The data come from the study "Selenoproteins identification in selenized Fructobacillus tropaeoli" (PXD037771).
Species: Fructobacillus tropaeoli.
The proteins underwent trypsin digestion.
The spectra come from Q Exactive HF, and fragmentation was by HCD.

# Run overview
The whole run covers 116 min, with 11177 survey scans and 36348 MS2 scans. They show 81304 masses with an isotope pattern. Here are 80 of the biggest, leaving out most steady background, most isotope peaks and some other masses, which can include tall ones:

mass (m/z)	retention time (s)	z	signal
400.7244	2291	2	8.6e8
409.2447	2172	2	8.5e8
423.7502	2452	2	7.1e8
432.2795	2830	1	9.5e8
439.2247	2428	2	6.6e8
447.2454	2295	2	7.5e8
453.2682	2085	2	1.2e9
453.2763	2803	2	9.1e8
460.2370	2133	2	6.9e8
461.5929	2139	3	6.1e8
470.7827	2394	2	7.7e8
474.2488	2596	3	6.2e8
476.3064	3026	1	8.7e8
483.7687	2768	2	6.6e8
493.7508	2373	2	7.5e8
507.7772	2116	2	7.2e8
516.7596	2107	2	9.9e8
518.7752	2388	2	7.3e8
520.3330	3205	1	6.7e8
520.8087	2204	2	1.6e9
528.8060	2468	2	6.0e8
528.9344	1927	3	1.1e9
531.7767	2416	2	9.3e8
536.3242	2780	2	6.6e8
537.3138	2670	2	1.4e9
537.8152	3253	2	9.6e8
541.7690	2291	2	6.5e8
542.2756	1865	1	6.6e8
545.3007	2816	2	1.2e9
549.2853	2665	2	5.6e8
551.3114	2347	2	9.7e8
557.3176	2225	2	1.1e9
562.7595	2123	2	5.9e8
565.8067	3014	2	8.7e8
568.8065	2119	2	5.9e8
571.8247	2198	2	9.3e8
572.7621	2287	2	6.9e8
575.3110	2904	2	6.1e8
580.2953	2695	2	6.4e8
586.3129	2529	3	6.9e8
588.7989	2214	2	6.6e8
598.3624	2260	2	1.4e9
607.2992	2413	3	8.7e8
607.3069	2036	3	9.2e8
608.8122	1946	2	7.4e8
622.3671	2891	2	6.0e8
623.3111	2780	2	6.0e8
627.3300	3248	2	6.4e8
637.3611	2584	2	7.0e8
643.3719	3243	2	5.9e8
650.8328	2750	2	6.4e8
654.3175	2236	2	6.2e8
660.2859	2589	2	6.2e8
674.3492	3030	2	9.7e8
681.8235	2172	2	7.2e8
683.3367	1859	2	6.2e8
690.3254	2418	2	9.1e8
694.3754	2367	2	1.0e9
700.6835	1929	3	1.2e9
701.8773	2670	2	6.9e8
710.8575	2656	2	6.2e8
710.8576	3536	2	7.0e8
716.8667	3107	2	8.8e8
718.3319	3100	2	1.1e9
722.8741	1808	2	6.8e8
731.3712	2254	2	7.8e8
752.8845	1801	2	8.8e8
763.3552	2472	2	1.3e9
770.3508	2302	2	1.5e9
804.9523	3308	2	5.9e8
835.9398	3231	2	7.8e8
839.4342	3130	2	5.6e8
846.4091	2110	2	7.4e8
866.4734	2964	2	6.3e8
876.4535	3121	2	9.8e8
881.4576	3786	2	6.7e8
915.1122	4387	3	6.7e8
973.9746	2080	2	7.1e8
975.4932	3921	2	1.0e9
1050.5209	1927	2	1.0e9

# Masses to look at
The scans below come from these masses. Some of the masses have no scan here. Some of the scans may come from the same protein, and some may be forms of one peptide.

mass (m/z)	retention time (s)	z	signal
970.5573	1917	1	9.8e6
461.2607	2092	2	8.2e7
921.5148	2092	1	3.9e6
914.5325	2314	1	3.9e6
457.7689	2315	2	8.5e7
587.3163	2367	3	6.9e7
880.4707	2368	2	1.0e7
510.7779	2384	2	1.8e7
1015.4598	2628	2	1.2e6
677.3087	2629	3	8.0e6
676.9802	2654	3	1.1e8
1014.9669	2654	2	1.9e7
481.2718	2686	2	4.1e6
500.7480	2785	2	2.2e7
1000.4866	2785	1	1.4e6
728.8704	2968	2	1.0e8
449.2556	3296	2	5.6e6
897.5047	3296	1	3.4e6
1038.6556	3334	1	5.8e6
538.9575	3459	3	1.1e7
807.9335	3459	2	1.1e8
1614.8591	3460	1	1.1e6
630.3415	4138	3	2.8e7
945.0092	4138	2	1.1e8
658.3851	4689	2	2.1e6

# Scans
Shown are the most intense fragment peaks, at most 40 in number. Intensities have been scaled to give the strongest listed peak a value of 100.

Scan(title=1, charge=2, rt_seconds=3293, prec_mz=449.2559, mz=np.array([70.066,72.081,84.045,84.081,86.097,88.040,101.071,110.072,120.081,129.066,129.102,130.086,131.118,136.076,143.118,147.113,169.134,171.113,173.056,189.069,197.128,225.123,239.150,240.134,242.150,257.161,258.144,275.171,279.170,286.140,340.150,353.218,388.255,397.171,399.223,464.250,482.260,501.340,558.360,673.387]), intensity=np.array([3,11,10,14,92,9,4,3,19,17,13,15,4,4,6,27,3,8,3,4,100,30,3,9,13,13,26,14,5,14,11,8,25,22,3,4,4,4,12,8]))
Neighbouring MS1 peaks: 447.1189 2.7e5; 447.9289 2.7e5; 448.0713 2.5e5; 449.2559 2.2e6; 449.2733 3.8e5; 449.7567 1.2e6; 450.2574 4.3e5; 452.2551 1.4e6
Proposed sequence: (-17.03)-QIDGLLQK
Assignment confidence: 99%
Next best: none found
Source protein: Protein translocase subunit SecY (secY, A0A3F3HGM8)
Annotation: 147.113 (y1+), 275.171 (y2+), 388.255 (y3+), 501.340 (y4+), 558.360 (y5+), 673.387 (y6+), 225.123 (b2+), 340.150 (b3+), 397.171 (b4+), 129.102 (y1-H2O+), 130.086 (y1-NH3+), 257.161 (y2-H2O+), 258.144 (y2-NH3+), 84.045 (a1+), 197.128 (a2+), 143.118 (internal GL-CO), 171.113 (internal GL), 173.056 (internal DG), 242.150 (internal LQ), 286.140 (internal IDG), 399.223 (internal IDGL), 84.081 (immonium K-NH3), 86.097 (immonium L/I), 88.040 (immonium D), 101.071 (immonium Q)

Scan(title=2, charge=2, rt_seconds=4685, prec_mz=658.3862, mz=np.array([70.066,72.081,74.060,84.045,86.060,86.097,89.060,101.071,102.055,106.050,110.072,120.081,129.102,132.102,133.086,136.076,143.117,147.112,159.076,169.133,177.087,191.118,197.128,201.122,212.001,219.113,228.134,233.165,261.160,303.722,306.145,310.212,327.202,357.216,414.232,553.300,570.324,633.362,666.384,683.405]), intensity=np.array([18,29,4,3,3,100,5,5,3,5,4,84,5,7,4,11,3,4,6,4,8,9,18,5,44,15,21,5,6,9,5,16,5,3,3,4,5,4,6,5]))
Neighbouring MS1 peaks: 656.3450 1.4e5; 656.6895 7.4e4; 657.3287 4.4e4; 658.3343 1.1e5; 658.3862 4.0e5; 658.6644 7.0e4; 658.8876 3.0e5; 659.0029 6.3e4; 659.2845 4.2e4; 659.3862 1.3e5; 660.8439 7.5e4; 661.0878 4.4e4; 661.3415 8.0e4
Proposed sequence: LNVSGVIPVIFAS
Assignment confidence: 99%
Next best: none found
Source protein: Protein translocase subunit SecY (secY, A0A3F3HGM8)
Annotation: 106.050 (y1+), 177.087 (y2+), 633.362 (y6+), 228.134 (b2+), 327.202 (b3+), 414.232 (b4+), 570.324 (b6+), 683.405 (b7+), 159.076 (y2-H2O+), 306.145 (y3-H2O+), 553.300 (b6-NH3+), 666.384 (b7-NH3+), 169.133 (internal PV-CO), 191.118 (internal FA-CO), 197.128 (internal PV), 219.113 (internal FA), 233.165 (internal IF-CO), 261.160 (internal IF), 310.212 (internal VIP), 357.216 (internal SGVI), 70.066 (immonium P), 72.081 (immonium V), 86.097 (immonium L/I), 120.081 (immonium F)

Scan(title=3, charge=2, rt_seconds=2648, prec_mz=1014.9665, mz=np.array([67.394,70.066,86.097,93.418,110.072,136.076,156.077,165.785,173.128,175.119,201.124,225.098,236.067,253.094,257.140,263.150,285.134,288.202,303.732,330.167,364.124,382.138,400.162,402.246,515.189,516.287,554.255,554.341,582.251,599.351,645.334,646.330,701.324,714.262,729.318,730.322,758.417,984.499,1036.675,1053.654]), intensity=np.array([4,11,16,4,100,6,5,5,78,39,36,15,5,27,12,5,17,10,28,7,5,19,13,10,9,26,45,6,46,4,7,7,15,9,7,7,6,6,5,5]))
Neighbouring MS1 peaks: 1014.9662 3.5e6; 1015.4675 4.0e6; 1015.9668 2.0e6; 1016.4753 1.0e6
Proposed sequence: SIEDHFDSNPELENNLR
Assignment confidence: 99%
Next best: none found
Source protein: UTP--glucose-1-phosphate uridylyltransferase (galU, A0A3F3H6T5)
Annotation: 175.119 (y1+), 288.202 (y2+), 402.246 (y3+), 516.287 (y4+), 645.334 (y5+), 758.417 (y6+), 984.499 (y8+), 201.124 (b2+), 330.167 (b3+), 582.251 (b5+), 729.318 (b6+), 173.128 (a2+), 554.255 (a5+), 701.324 (a6+), 225.098 (internal DH-CO), 253.094 (internal DH), 257.140 (internal HF-CO), 285.134 (internal HF), 364.124 (internal EDH-H2O), 382.138 (internal EDH), 400.162 (internal DHF), 515.189 (internal DHFD), 70.066 (immonium P), 86.097 (immonium L/I), 110.072 (immonium H)

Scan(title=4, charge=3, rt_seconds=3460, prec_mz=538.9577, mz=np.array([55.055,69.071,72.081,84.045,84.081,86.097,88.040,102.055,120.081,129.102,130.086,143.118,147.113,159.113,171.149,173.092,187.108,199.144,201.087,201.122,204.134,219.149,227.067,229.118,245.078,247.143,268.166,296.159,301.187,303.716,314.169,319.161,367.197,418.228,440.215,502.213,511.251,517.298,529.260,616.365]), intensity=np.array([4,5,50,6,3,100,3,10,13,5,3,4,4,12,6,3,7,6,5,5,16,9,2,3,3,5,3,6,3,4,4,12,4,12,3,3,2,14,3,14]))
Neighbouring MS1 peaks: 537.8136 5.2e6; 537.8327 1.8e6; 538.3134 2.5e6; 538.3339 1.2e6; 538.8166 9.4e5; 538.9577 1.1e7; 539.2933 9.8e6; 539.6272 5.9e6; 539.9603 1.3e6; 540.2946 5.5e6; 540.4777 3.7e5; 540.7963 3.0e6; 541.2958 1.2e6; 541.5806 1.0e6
Proposed sequence: EAIASGIEDIVVVDGK
Assignment confidence: 99%
Next best: none found
Source protein: UTP--glucose-1-phosphate uridylyltransferase (galU, A0A3F3H6T5)
Annotation: 147.113 (y1+), 204.134 (y2+), 319.161 (y3+), 418.228 (y4+), 517.298 (y5+), 616.365 (y6+), 201.087 (b2+), 314.169 (b3+), 529.260 (b6+), 129.102 (y1-H2O+), 130.086 (y1-NH3+), 187.108 (y2-NH3+), 296.159 (b3-H2O+), 367.197 (b4-H2O+), 511.251 (b6-H2O+), 102.055 (a1+), 173.092 (a2+), 171.149 (internal VV-CO), 199.144 (internal VV), 201.122 (internal DI-CO), 227.067 (internal ED-H2O), 229.118 (internal DI), 245.078 (internal ED), 72.081 (immonium V), 84.045 (immonium E-H2O), 84.081 (immonium K-NH3), 86.097 (immonium L/I), 88.040 (immonium D)

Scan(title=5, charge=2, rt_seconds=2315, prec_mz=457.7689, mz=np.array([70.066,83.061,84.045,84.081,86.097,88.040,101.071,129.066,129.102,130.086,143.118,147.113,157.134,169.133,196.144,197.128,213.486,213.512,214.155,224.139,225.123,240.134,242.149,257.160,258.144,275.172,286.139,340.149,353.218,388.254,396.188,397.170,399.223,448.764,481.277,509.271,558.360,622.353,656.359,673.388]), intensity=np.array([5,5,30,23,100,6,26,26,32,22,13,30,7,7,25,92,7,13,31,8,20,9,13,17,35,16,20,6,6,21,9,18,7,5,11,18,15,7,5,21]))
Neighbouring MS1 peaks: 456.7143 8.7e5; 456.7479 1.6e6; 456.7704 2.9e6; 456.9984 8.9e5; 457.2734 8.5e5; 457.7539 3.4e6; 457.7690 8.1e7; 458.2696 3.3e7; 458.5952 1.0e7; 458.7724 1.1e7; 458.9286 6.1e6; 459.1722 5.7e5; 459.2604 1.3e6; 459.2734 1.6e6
Compared with scan 1, the neutral mass is about 17.03 Da heavier. Shared peaks include that scan's y1+, y2+, y3+, y5+ and y6+. Shifted by that mass: that scan's b2+ to 242.149.
Proposed sequence: QIDGLLQK
Assignment confidence: 99%
Next best: none found
Source protein: Protein translocase subunit SecY (secY, A0A3F3HGM8)
Annotation: 147.113 (y1+), 275.172 (y2+), 388.254 (y3+), 558.360 (y5+), 673.388 (y6+), 242.149 (b2+), 129.102 (y1-H2O+), 130.086 (y1-NH3+), 257.160 (y2-H2O+), 258.144 (y2-NH3+), 656.359 (y6-NH3+), 224.139 (b2-H2O+), 225.123 (b2-NH3+), 340.149 (b3-NH3+), 396.188 (b4-H2O+), 397.170 (b4-NH3+), 509.271 (b5-H2O+), 622.353 (b6-H2O+), 101.071 (a1+), 214.155 (a2+), 448.764 (precursor-H2O++), 286.139 (internal IDG), 399.223 (internal IDGL), 84.045 (immonium Q-NH3), 84.081 (immonium K-NH3), 86.097 (immonium L/I), 88.040 (immonium D)

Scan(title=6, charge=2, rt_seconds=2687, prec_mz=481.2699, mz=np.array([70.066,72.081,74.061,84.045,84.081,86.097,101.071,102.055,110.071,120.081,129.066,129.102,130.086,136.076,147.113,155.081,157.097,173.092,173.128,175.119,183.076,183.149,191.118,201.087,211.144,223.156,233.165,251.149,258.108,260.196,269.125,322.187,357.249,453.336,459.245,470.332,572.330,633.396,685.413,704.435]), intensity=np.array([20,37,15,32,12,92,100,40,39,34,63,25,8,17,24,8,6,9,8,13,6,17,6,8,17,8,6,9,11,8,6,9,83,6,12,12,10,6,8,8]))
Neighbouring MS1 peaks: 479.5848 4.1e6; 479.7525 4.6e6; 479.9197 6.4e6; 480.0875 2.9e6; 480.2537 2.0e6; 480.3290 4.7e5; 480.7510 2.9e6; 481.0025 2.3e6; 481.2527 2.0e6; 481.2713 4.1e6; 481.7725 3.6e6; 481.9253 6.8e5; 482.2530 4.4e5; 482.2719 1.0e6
Proposed sequence: GAEAYLPLK
Assignment confidence: 99%
Next best: none found
Source protein: Protein translocase subunit SecY (secY, A0A3F3HGM8)
Annotation: 147.113 (y1+), 260.196 (y2+), 357.249 (y3+), 470.332 (y4+), 633.396 (y5+), 704.435 (y6+), 129.066 (b2+), 258.108 (b3+), 129.102 (y1-H2O+), 130.086 (y1-NH3+), 101.071 (a2+), 173.092 (internal AE-CO), 183.076 (internal AE-H2O), 183.149 (internal LP-CO), 201.087 (internal AE), 211.144 (internal LP), 70.066 (immonium P), 84.045 (immonium E-H2O), 84.081 (immonium K-NH3), 86.097 (immonium L/I), 102.055 (immonium E), 136.076 (immonium Y)

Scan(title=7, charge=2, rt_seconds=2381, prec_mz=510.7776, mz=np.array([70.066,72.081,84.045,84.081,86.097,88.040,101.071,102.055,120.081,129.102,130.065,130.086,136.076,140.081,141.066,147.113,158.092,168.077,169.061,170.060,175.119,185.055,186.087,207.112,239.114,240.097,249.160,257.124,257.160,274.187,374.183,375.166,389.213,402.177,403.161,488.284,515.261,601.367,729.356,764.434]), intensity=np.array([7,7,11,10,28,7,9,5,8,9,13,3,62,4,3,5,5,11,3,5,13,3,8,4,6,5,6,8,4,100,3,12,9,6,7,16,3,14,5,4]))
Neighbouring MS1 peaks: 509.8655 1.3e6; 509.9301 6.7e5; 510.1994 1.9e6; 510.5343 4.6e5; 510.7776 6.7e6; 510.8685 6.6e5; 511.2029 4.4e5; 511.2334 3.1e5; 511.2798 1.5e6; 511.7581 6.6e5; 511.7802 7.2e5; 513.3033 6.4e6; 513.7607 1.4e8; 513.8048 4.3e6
Proposed sequence: QGAYIVDVR
Assignment confidence: 99%
Next best: none found
Source protein: Protein translocase subunit SecY (secY, A0A3F3HGM8)
Annotation: 175.119 (y1+), 274.187 (y2+), 389.213 (y3+), 488.284 (y4+), 601.367 (y5+), 764.434 (y6+), 186.087 (b2+), 257.124 (b3+), 257.160 (y2-NH3+), 168.077 (b2-H2O+), 169.061 (b2-NH3+), 239.114 (b3-H2O+), 240.097 (b3-NH3+), 402.177 (b4-H2O+), 403.161 (b4-NH3+), 515.261 (b5-H2O+), 729.356 (b7-H2O+), 101.071 (a1+), 158.092 (a2+), 72.081 (immonium V), 84.045 (immonium Q-NH3), 86.097 (immonium L/I), 88.040 (immonium D), 136.076 (immonium Y)

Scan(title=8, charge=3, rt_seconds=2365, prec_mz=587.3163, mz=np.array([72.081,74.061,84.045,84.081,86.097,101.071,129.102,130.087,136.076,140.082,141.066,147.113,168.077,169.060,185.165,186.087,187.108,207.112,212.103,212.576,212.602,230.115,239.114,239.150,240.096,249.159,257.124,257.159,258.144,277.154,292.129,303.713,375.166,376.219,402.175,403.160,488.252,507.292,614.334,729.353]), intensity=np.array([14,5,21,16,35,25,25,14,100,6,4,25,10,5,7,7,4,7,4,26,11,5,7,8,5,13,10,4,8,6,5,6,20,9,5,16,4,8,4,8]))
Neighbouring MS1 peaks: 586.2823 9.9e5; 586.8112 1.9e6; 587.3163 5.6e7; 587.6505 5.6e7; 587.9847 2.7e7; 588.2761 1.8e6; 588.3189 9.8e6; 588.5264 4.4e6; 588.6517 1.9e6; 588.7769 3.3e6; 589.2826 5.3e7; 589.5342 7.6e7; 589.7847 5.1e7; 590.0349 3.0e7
Proposed sequence: QGAYIVDVRPGVETQK
Assignment confidence: 90%
Next best: none found
Source protein: Protein translocase subunit SecY (secY, A0A3F3HGM8)
Annotation: 147.113 (y1+), 74.061 (y1++), 376.219 (y3+), 507.292 (y9++), 614.334 (y11++), 186.087 (b2+), 257.124 (b3+), 129.102 (y1-H2O+), 130.087 (y1-NH3+), 257.159 (y2-H2O+), 258.144 (y2-NH3+), 168.077 (b2-H2O+), 169.060 (b2-NH3+), 239.114 (b3-H2O+), 240.096 (b3-NH3+), 402.175 (b4-H2O+), 403.160 (b4-NH3+), 729.353 (b7-H2O+), 101.071 (a1+), 212.103 (internal TQ-H2O), 230.115 (internal TQ), 249.159 (internal YI-CO), 277.154 (internal YI), 292.129 (internal GAY), 72.081 (immonium V), 84.045 (immonium E-H2O), 84.081 (immonium K-NH3), 86.097 (immonium L/I), 136.076 (immonium Y)

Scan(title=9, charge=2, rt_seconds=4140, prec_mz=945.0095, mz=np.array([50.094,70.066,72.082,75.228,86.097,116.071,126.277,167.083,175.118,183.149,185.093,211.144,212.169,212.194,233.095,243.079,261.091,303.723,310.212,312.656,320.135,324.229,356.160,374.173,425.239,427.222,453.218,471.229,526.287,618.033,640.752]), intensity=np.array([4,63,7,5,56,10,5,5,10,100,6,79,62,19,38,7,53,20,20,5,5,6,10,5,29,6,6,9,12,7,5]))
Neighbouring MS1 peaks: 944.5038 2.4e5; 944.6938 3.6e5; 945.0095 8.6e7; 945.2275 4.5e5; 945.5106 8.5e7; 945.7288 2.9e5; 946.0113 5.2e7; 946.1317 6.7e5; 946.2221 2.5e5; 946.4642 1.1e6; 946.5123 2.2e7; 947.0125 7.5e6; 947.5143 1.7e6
Proposed sequence: EMLPIVDTPTIEYIVR
Assignment confidence: 90%
Next best: none found
Source protein: UTP--glucose-1-phosphate uridylyltransferase (galU, A0A3F3H6T5)
Annotation: 175.118 (y1+), 261.091 (b2+), 374.173 (b3+), 471.229 (b4+), 243.079 (b2-H2O+), 356.160 (b3-H2O+), 453.218 (b4-H2O+), 233.095 (a2+), 310.212 (internal PIV), 324.229 (internal LPI), 425.239 (internal PIVD), 526.287 (internal PIVDT), 70.066 (immonium P), 72.082 (immonium V), 86.097 (immonium L/I)

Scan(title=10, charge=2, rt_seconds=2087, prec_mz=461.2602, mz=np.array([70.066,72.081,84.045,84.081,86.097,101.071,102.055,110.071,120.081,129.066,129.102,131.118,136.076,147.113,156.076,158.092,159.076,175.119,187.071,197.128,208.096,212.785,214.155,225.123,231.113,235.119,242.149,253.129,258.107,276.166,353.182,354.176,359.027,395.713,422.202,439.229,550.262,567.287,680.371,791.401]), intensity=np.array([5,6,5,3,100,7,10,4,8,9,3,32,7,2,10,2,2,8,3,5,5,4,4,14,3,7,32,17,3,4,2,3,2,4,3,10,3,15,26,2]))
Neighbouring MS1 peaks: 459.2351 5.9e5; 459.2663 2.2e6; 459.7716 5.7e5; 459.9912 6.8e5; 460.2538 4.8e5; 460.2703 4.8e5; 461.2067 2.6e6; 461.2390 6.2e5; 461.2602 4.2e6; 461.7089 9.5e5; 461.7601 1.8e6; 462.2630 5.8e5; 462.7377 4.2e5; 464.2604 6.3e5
Proposed sequence: LQIQYTR
Assignment confidence: 99%
Next best: none found
Source protein: Protein translocase subunit SecY (secY, A0A3F3HGM8)
Annotation: 175.119 (y1+), 276.166 (y2+), 439.229 (y3+), 567.287 (y4+), 680.371 (y5+), 242.149 (b2+), 158.092 (y1-NH3+), 422.202 (y3-NH3+), 550.262 (y4-NH3+), 791.401 (y6-NH3+), 395.713 (y6-H2O++), 225.123 (b2-NH3+), 214.155 (a2+), 84.045 (immonium Q-NH3), 86.097 (immonium L/I), 101.071 (immonium Q), 136.076 (immonium Y)

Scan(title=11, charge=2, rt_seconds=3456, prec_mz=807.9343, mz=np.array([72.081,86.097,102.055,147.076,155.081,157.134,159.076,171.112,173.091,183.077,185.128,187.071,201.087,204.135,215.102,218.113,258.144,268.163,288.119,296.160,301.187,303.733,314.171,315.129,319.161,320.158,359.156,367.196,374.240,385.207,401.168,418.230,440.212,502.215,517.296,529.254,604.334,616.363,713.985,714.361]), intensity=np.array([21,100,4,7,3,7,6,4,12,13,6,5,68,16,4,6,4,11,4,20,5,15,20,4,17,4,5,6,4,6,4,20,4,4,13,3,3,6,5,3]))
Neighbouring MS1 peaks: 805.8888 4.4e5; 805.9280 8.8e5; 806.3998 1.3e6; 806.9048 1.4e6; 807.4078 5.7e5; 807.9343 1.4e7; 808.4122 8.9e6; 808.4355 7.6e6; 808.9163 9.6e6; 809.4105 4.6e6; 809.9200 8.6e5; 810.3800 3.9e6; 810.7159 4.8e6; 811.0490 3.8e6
The same neutral mass as scan 4, in a different charge state and at about the same time. Shared peaks include that scan's b2+, b3+, b6+, y2+, y3+, y4+, y5+ and y6+.
Proposed sequence: EAIASGIEDIVVVDGK
Assignment confidence: 99%
Next best: none found
Source protein: UTP--glucose-1-phosphate uridylyltransferase (galU, A0A3F3H6T5)
Annotation: 204.135 (y2+), 319.161 (y3+), 418.230 (y4+), 517.296 (y5+), 616.363 (y6+), 201.087 (b2+), 314.171 (b3+), 385.207 (b4+), 529.254 (b6+), 183.077 (b2-H2O+), 296.160 (b3-H2O+), 367.196 (b4-H2O+), 102.055 (a1+), 173.091 (a2+), 157.134 (internal AI-CO), 159.076 (internal AS), 171.112 (internal GI), 185.128 (internal AI), 215.102 (internal VD), 258.144 (internal SGI), 72.081 (immonium V), 86.097 (immonium L/I)

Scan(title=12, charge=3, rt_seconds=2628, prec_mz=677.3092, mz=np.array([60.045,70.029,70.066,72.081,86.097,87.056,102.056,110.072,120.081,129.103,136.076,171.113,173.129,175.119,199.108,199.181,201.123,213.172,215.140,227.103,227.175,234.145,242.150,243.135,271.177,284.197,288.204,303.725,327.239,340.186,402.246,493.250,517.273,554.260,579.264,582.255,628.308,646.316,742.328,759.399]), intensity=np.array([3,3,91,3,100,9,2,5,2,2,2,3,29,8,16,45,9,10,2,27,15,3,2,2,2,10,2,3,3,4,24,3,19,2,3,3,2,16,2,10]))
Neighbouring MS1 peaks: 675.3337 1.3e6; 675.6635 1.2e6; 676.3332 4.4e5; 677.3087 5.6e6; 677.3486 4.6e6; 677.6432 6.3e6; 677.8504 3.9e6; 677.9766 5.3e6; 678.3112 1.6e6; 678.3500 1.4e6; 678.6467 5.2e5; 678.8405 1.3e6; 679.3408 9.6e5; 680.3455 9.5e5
Against scan 3, the neutral mass is about 0.99 Da heavier. The peaks in common include that scan's b2+, b5+, y1+, y2+ and y3+. Shifted by that mass: scan 3's y4+ to 517.273, y5+ to 646.316, y6+ to 759.399.
Proposed sequence: SIEDHFDSNPELEN(+0.98)NLR
Assignment confidence: 95%
Next best: SIEDHFDSNPELENN(+0.98)LR - 5%
Source protein: UTP--glucose-1-phosphate uridylyltransferase (galU, A0A3F3H6T5)
Annotation for the leading candidate: 175.119 (y1+), 288.204 (y2+), 402.246 (y3+), 517.273 (y4+), 646.316 (y5+), 759.399 (y6+), 493.250 (y8++), 201.123 (b2+), 582.255 (b5+), 271.177 (y2-NH3+), 628.308 (y5-H2O+), 60.045 (a1+), 173.129 (a2+), 554.260 (a5+), 199.108 (internal PE-CO), 215.140 (internal IE-CO), 227.103 (internal PE), 243.135 (internal IE), 340.186 (internal PEL), 70.066 (immonium P), 86.097 (immonium L/I), 87.056 (immonium N), 102.056 (immonium E), 110.072 (immonium H), 120.081 (immonium F)

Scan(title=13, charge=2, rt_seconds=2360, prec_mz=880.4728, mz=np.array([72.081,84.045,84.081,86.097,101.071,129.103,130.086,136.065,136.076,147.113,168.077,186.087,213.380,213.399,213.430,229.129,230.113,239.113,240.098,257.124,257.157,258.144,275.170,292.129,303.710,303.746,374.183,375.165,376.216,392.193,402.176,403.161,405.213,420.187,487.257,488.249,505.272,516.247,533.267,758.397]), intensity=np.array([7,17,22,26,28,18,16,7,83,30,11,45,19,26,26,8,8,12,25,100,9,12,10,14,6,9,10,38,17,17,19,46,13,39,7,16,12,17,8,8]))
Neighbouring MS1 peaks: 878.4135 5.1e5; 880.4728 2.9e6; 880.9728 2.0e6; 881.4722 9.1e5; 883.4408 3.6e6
Same neutral mass as scan 8, in a different charge state and at about the same time. Shared peaks include scan 8's b2+, b3+, y1+ and y3+.
Proposed sequence: QGAYIVDVRPGVETQK
Assignment confidence: 99%
Next best: none found
Source protein: Protein translocase subunit SecY (secY, A0A3F3HGM8)
Annotation: 147.113 (y1+), 275.170 (y2+), 376.216 (y3+), 758.397 (y7+), 186.087 (b2+), 257.124 (b3+), 420.187 (b4+), 533.267 (b5+), 129.103 (y1-H2O+), 130.086 (y1-NH3+), 258.144 (y2-NH3+), 487.257 (y4-H2O+), 168.077 (b2-H2O+), 239.113 (b3-H2O+), 240.098 (b3-NH3+), 402.176 (b4-H2O+), 403.161 (b4-NH3+), 516.247 (b5-NH3+), 101.071 (a1+), 229.129 (a3+), 392.193 (a4+), 505.272 (a5+), 230.113 (internal TQ), 292.129 (internal GAY), 405.213 (internal GAYI), 72.081 (immonium V), 84.045 (immonium E-H2O), 84.081 (immonium K-NH3), 86.097 (immonium L/I), 136.076 (immonium Y)

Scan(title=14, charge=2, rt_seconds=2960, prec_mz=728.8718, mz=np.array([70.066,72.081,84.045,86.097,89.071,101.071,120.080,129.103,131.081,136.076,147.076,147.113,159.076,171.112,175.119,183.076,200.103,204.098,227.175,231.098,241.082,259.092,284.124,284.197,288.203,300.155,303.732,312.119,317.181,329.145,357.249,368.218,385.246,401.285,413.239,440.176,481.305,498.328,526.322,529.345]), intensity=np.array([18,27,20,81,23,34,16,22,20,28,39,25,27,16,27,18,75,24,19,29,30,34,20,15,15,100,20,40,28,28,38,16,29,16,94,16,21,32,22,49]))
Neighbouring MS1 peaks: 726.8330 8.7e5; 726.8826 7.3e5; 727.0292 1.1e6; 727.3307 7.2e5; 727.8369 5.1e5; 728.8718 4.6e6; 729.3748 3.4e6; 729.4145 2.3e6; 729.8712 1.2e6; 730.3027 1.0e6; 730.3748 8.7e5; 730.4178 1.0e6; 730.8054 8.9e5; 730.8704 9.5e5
Proposed sequence: no confident match

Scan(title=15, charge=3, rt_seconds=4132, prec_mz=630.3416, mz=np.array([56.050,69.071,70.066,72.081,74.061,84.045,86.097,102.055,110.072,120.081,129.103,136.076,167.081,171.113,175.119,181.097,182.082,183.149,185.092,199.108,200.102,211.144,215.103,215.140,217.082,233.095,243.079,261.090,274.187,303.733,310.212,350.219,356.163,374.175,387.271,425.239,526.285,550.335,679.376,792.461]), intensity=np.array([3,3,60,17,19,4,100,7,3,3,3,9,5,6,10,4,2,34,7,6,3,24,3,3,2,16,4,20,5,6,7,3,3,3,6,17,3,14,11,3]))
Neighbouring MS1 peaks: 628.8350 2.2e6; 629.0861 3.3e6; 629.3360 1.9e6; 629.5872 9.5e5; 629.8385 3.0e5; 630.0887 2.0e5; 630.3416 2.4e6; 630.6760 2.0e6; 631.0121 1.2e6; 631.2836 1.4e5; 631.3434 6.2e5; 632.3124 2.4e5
The same neutral mass as scan 9, at another charge and at about the same time. Shared peaks include that scan's b2+, b3+ and y1+.
Proposed sequence: EMLPIVDTPTIEYIVR
Assignment confidence: 99%
Next best: none found
Source protein: UTP--glucose-1-phosphate uridylyltransferase (galU, A0A3F3H6T5)
Annotation: 175.119 (y1+), 274.187 (y2+), 387.271 (y3+), 550.335 (y4+), 679.376 (y5+), 792.461 (y6+), 261.090 (b2+), 374.175 (b3+), 243.079 (b2-H2O+), 356.163 (b3-H2O+), 102.055 (a1+), 233.095 (a2+), 171.113 (internal TP-CO), 181.097 (internal TP-H2O), 183.149 (internal LP-CO), 199.108 (internal TP), 211.144 (internal LP), 215.103 (internal VD), 215.140 (internal TI), 217.082 (internal DT), 310.212 (internal PIV), 425.239 (internal PIVD), 526.285 (internal PIVDT), 70.066 (immonium P), 72.081 (immonium V), 74.061 (immonium T), 84.045 (immonium E-H2O), 86.097 (immonium L/I), 136.076 (immonium Y)

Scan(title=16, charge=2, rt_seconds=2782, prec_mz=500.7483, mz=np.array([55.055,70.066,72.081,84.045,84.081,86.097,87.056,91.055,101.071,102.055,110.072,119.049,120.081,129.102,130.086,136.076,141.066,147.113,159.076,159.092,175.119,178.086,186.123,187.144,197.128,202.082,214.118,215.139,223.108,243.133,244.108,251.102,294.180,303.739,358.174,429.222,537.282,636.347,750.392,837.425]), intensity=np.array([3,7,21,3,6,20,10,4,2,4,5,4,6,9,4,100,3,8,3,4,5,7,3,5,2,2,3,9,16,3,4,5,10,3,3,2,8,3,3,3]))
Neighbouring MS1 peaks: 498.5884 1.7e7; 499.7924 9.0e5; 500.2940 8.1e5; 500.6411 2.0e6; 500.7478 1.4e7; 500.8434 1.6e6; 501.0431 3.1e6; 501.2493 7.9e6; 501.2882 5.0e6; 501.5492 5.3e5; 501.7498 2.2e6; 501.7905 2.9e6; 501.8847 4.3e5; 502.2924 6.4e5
Proposed sequence: YSNVGWFK
Assignment confidence: 99%
Next best: none found
Source protein: Protein translocase subunit SecY (secY, A0A3F3HGM8)
Annotation: 147.113 (y1+), 294.180 (y2+), 537.282 (y4+), 636.347 (y5+), 750.392 (y6+), 837.425 (y7+), 251.102 (b2+), 129.102 (y1-H2O+), 130.086 (y1-NH3+), 223.108 (a2+), 186.123 (internal NV-CO), 202.082 (internal SN), 214.118 (internal NV), 244.108 (internal GW), 358.174 (internal SNVG), 72.081 (immonium V), 84.081 (immonium K-NH3), 87.056 (immonium N), 120.081 (immonium F), 136.076 (immonium Y), 159.092 (immonium W)

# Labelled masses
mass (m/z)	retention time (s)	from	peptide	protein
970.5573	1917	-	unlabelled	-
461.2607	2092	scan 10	LQIQYTR	secY
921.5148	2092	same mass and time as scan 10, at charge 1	LQIQYTR	secY
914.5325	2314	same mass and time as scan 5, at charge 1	QIDGLLQK	secY
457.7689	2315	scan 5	QIDGLLQK	secY
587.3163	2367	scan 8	QGAYIVDVRPGVETQK	secY
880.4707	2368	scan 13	QGAYIVDVRPGVETQK	secY
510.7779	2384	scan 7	QGAYIVDVR	secY
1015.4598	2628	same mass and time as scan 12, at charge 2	SIEDHFDSNPELEN(+0.98)NLR (site uncertain)	galU
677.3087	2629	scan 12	SIEDHFDSNPELEN(+0.98)NLR (site uncertain)	galU
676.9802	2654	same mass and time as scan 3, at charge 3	SIEDHFDSNPELENNLR	galU
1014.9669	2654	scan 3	SIEDHFDSNPELENNLR	galU
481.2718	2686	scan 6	GAEAYLPLK	secY
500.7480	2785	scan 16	YSNVGWFK	secY
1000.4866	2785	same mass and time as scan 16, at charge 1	YSNVGWFK	secY
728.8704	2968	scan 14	unlabelled	-
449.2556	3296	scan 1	(-17.03)-QIDGLLQK	secY
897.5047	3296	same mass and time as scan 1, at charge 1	(-17.03)-QIDGLLQK	secY
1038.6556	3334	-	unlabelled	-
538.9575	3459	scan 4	EAIASGIEDIVVVDGK	galU
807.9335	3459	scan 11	EAIASGIEDIVVVDGK	galU
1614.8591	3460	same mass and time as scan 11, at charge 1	EAIASGIEDIVVVDGK	galU
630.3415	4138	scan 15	EMLPIVDTPTIEYIVR	galU
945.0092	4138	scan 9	EMLPIVDTPTIEYIVR	galU
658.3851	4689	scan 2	LNVSGVIPVIFAS	secY

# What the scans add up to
- Scans 1, 2, 5, 6, 7, 8, 10, 13 and 16: 7 peptides of Protein translocase subunit SecY (secY, A0A3F3HGM8). These scans cover residues 243-249, 255-276, 293-300, 345-360 and 417-424 of its 432 residues.
- Scans 3, 4, 9, 11, 12 and 15: 3 peptides of UTP--glucose-1-phosphate uridylyltransferase (galU, A0A3F3H6T5). These scans cover residues 28-59 and 63-79 of its 291 residues.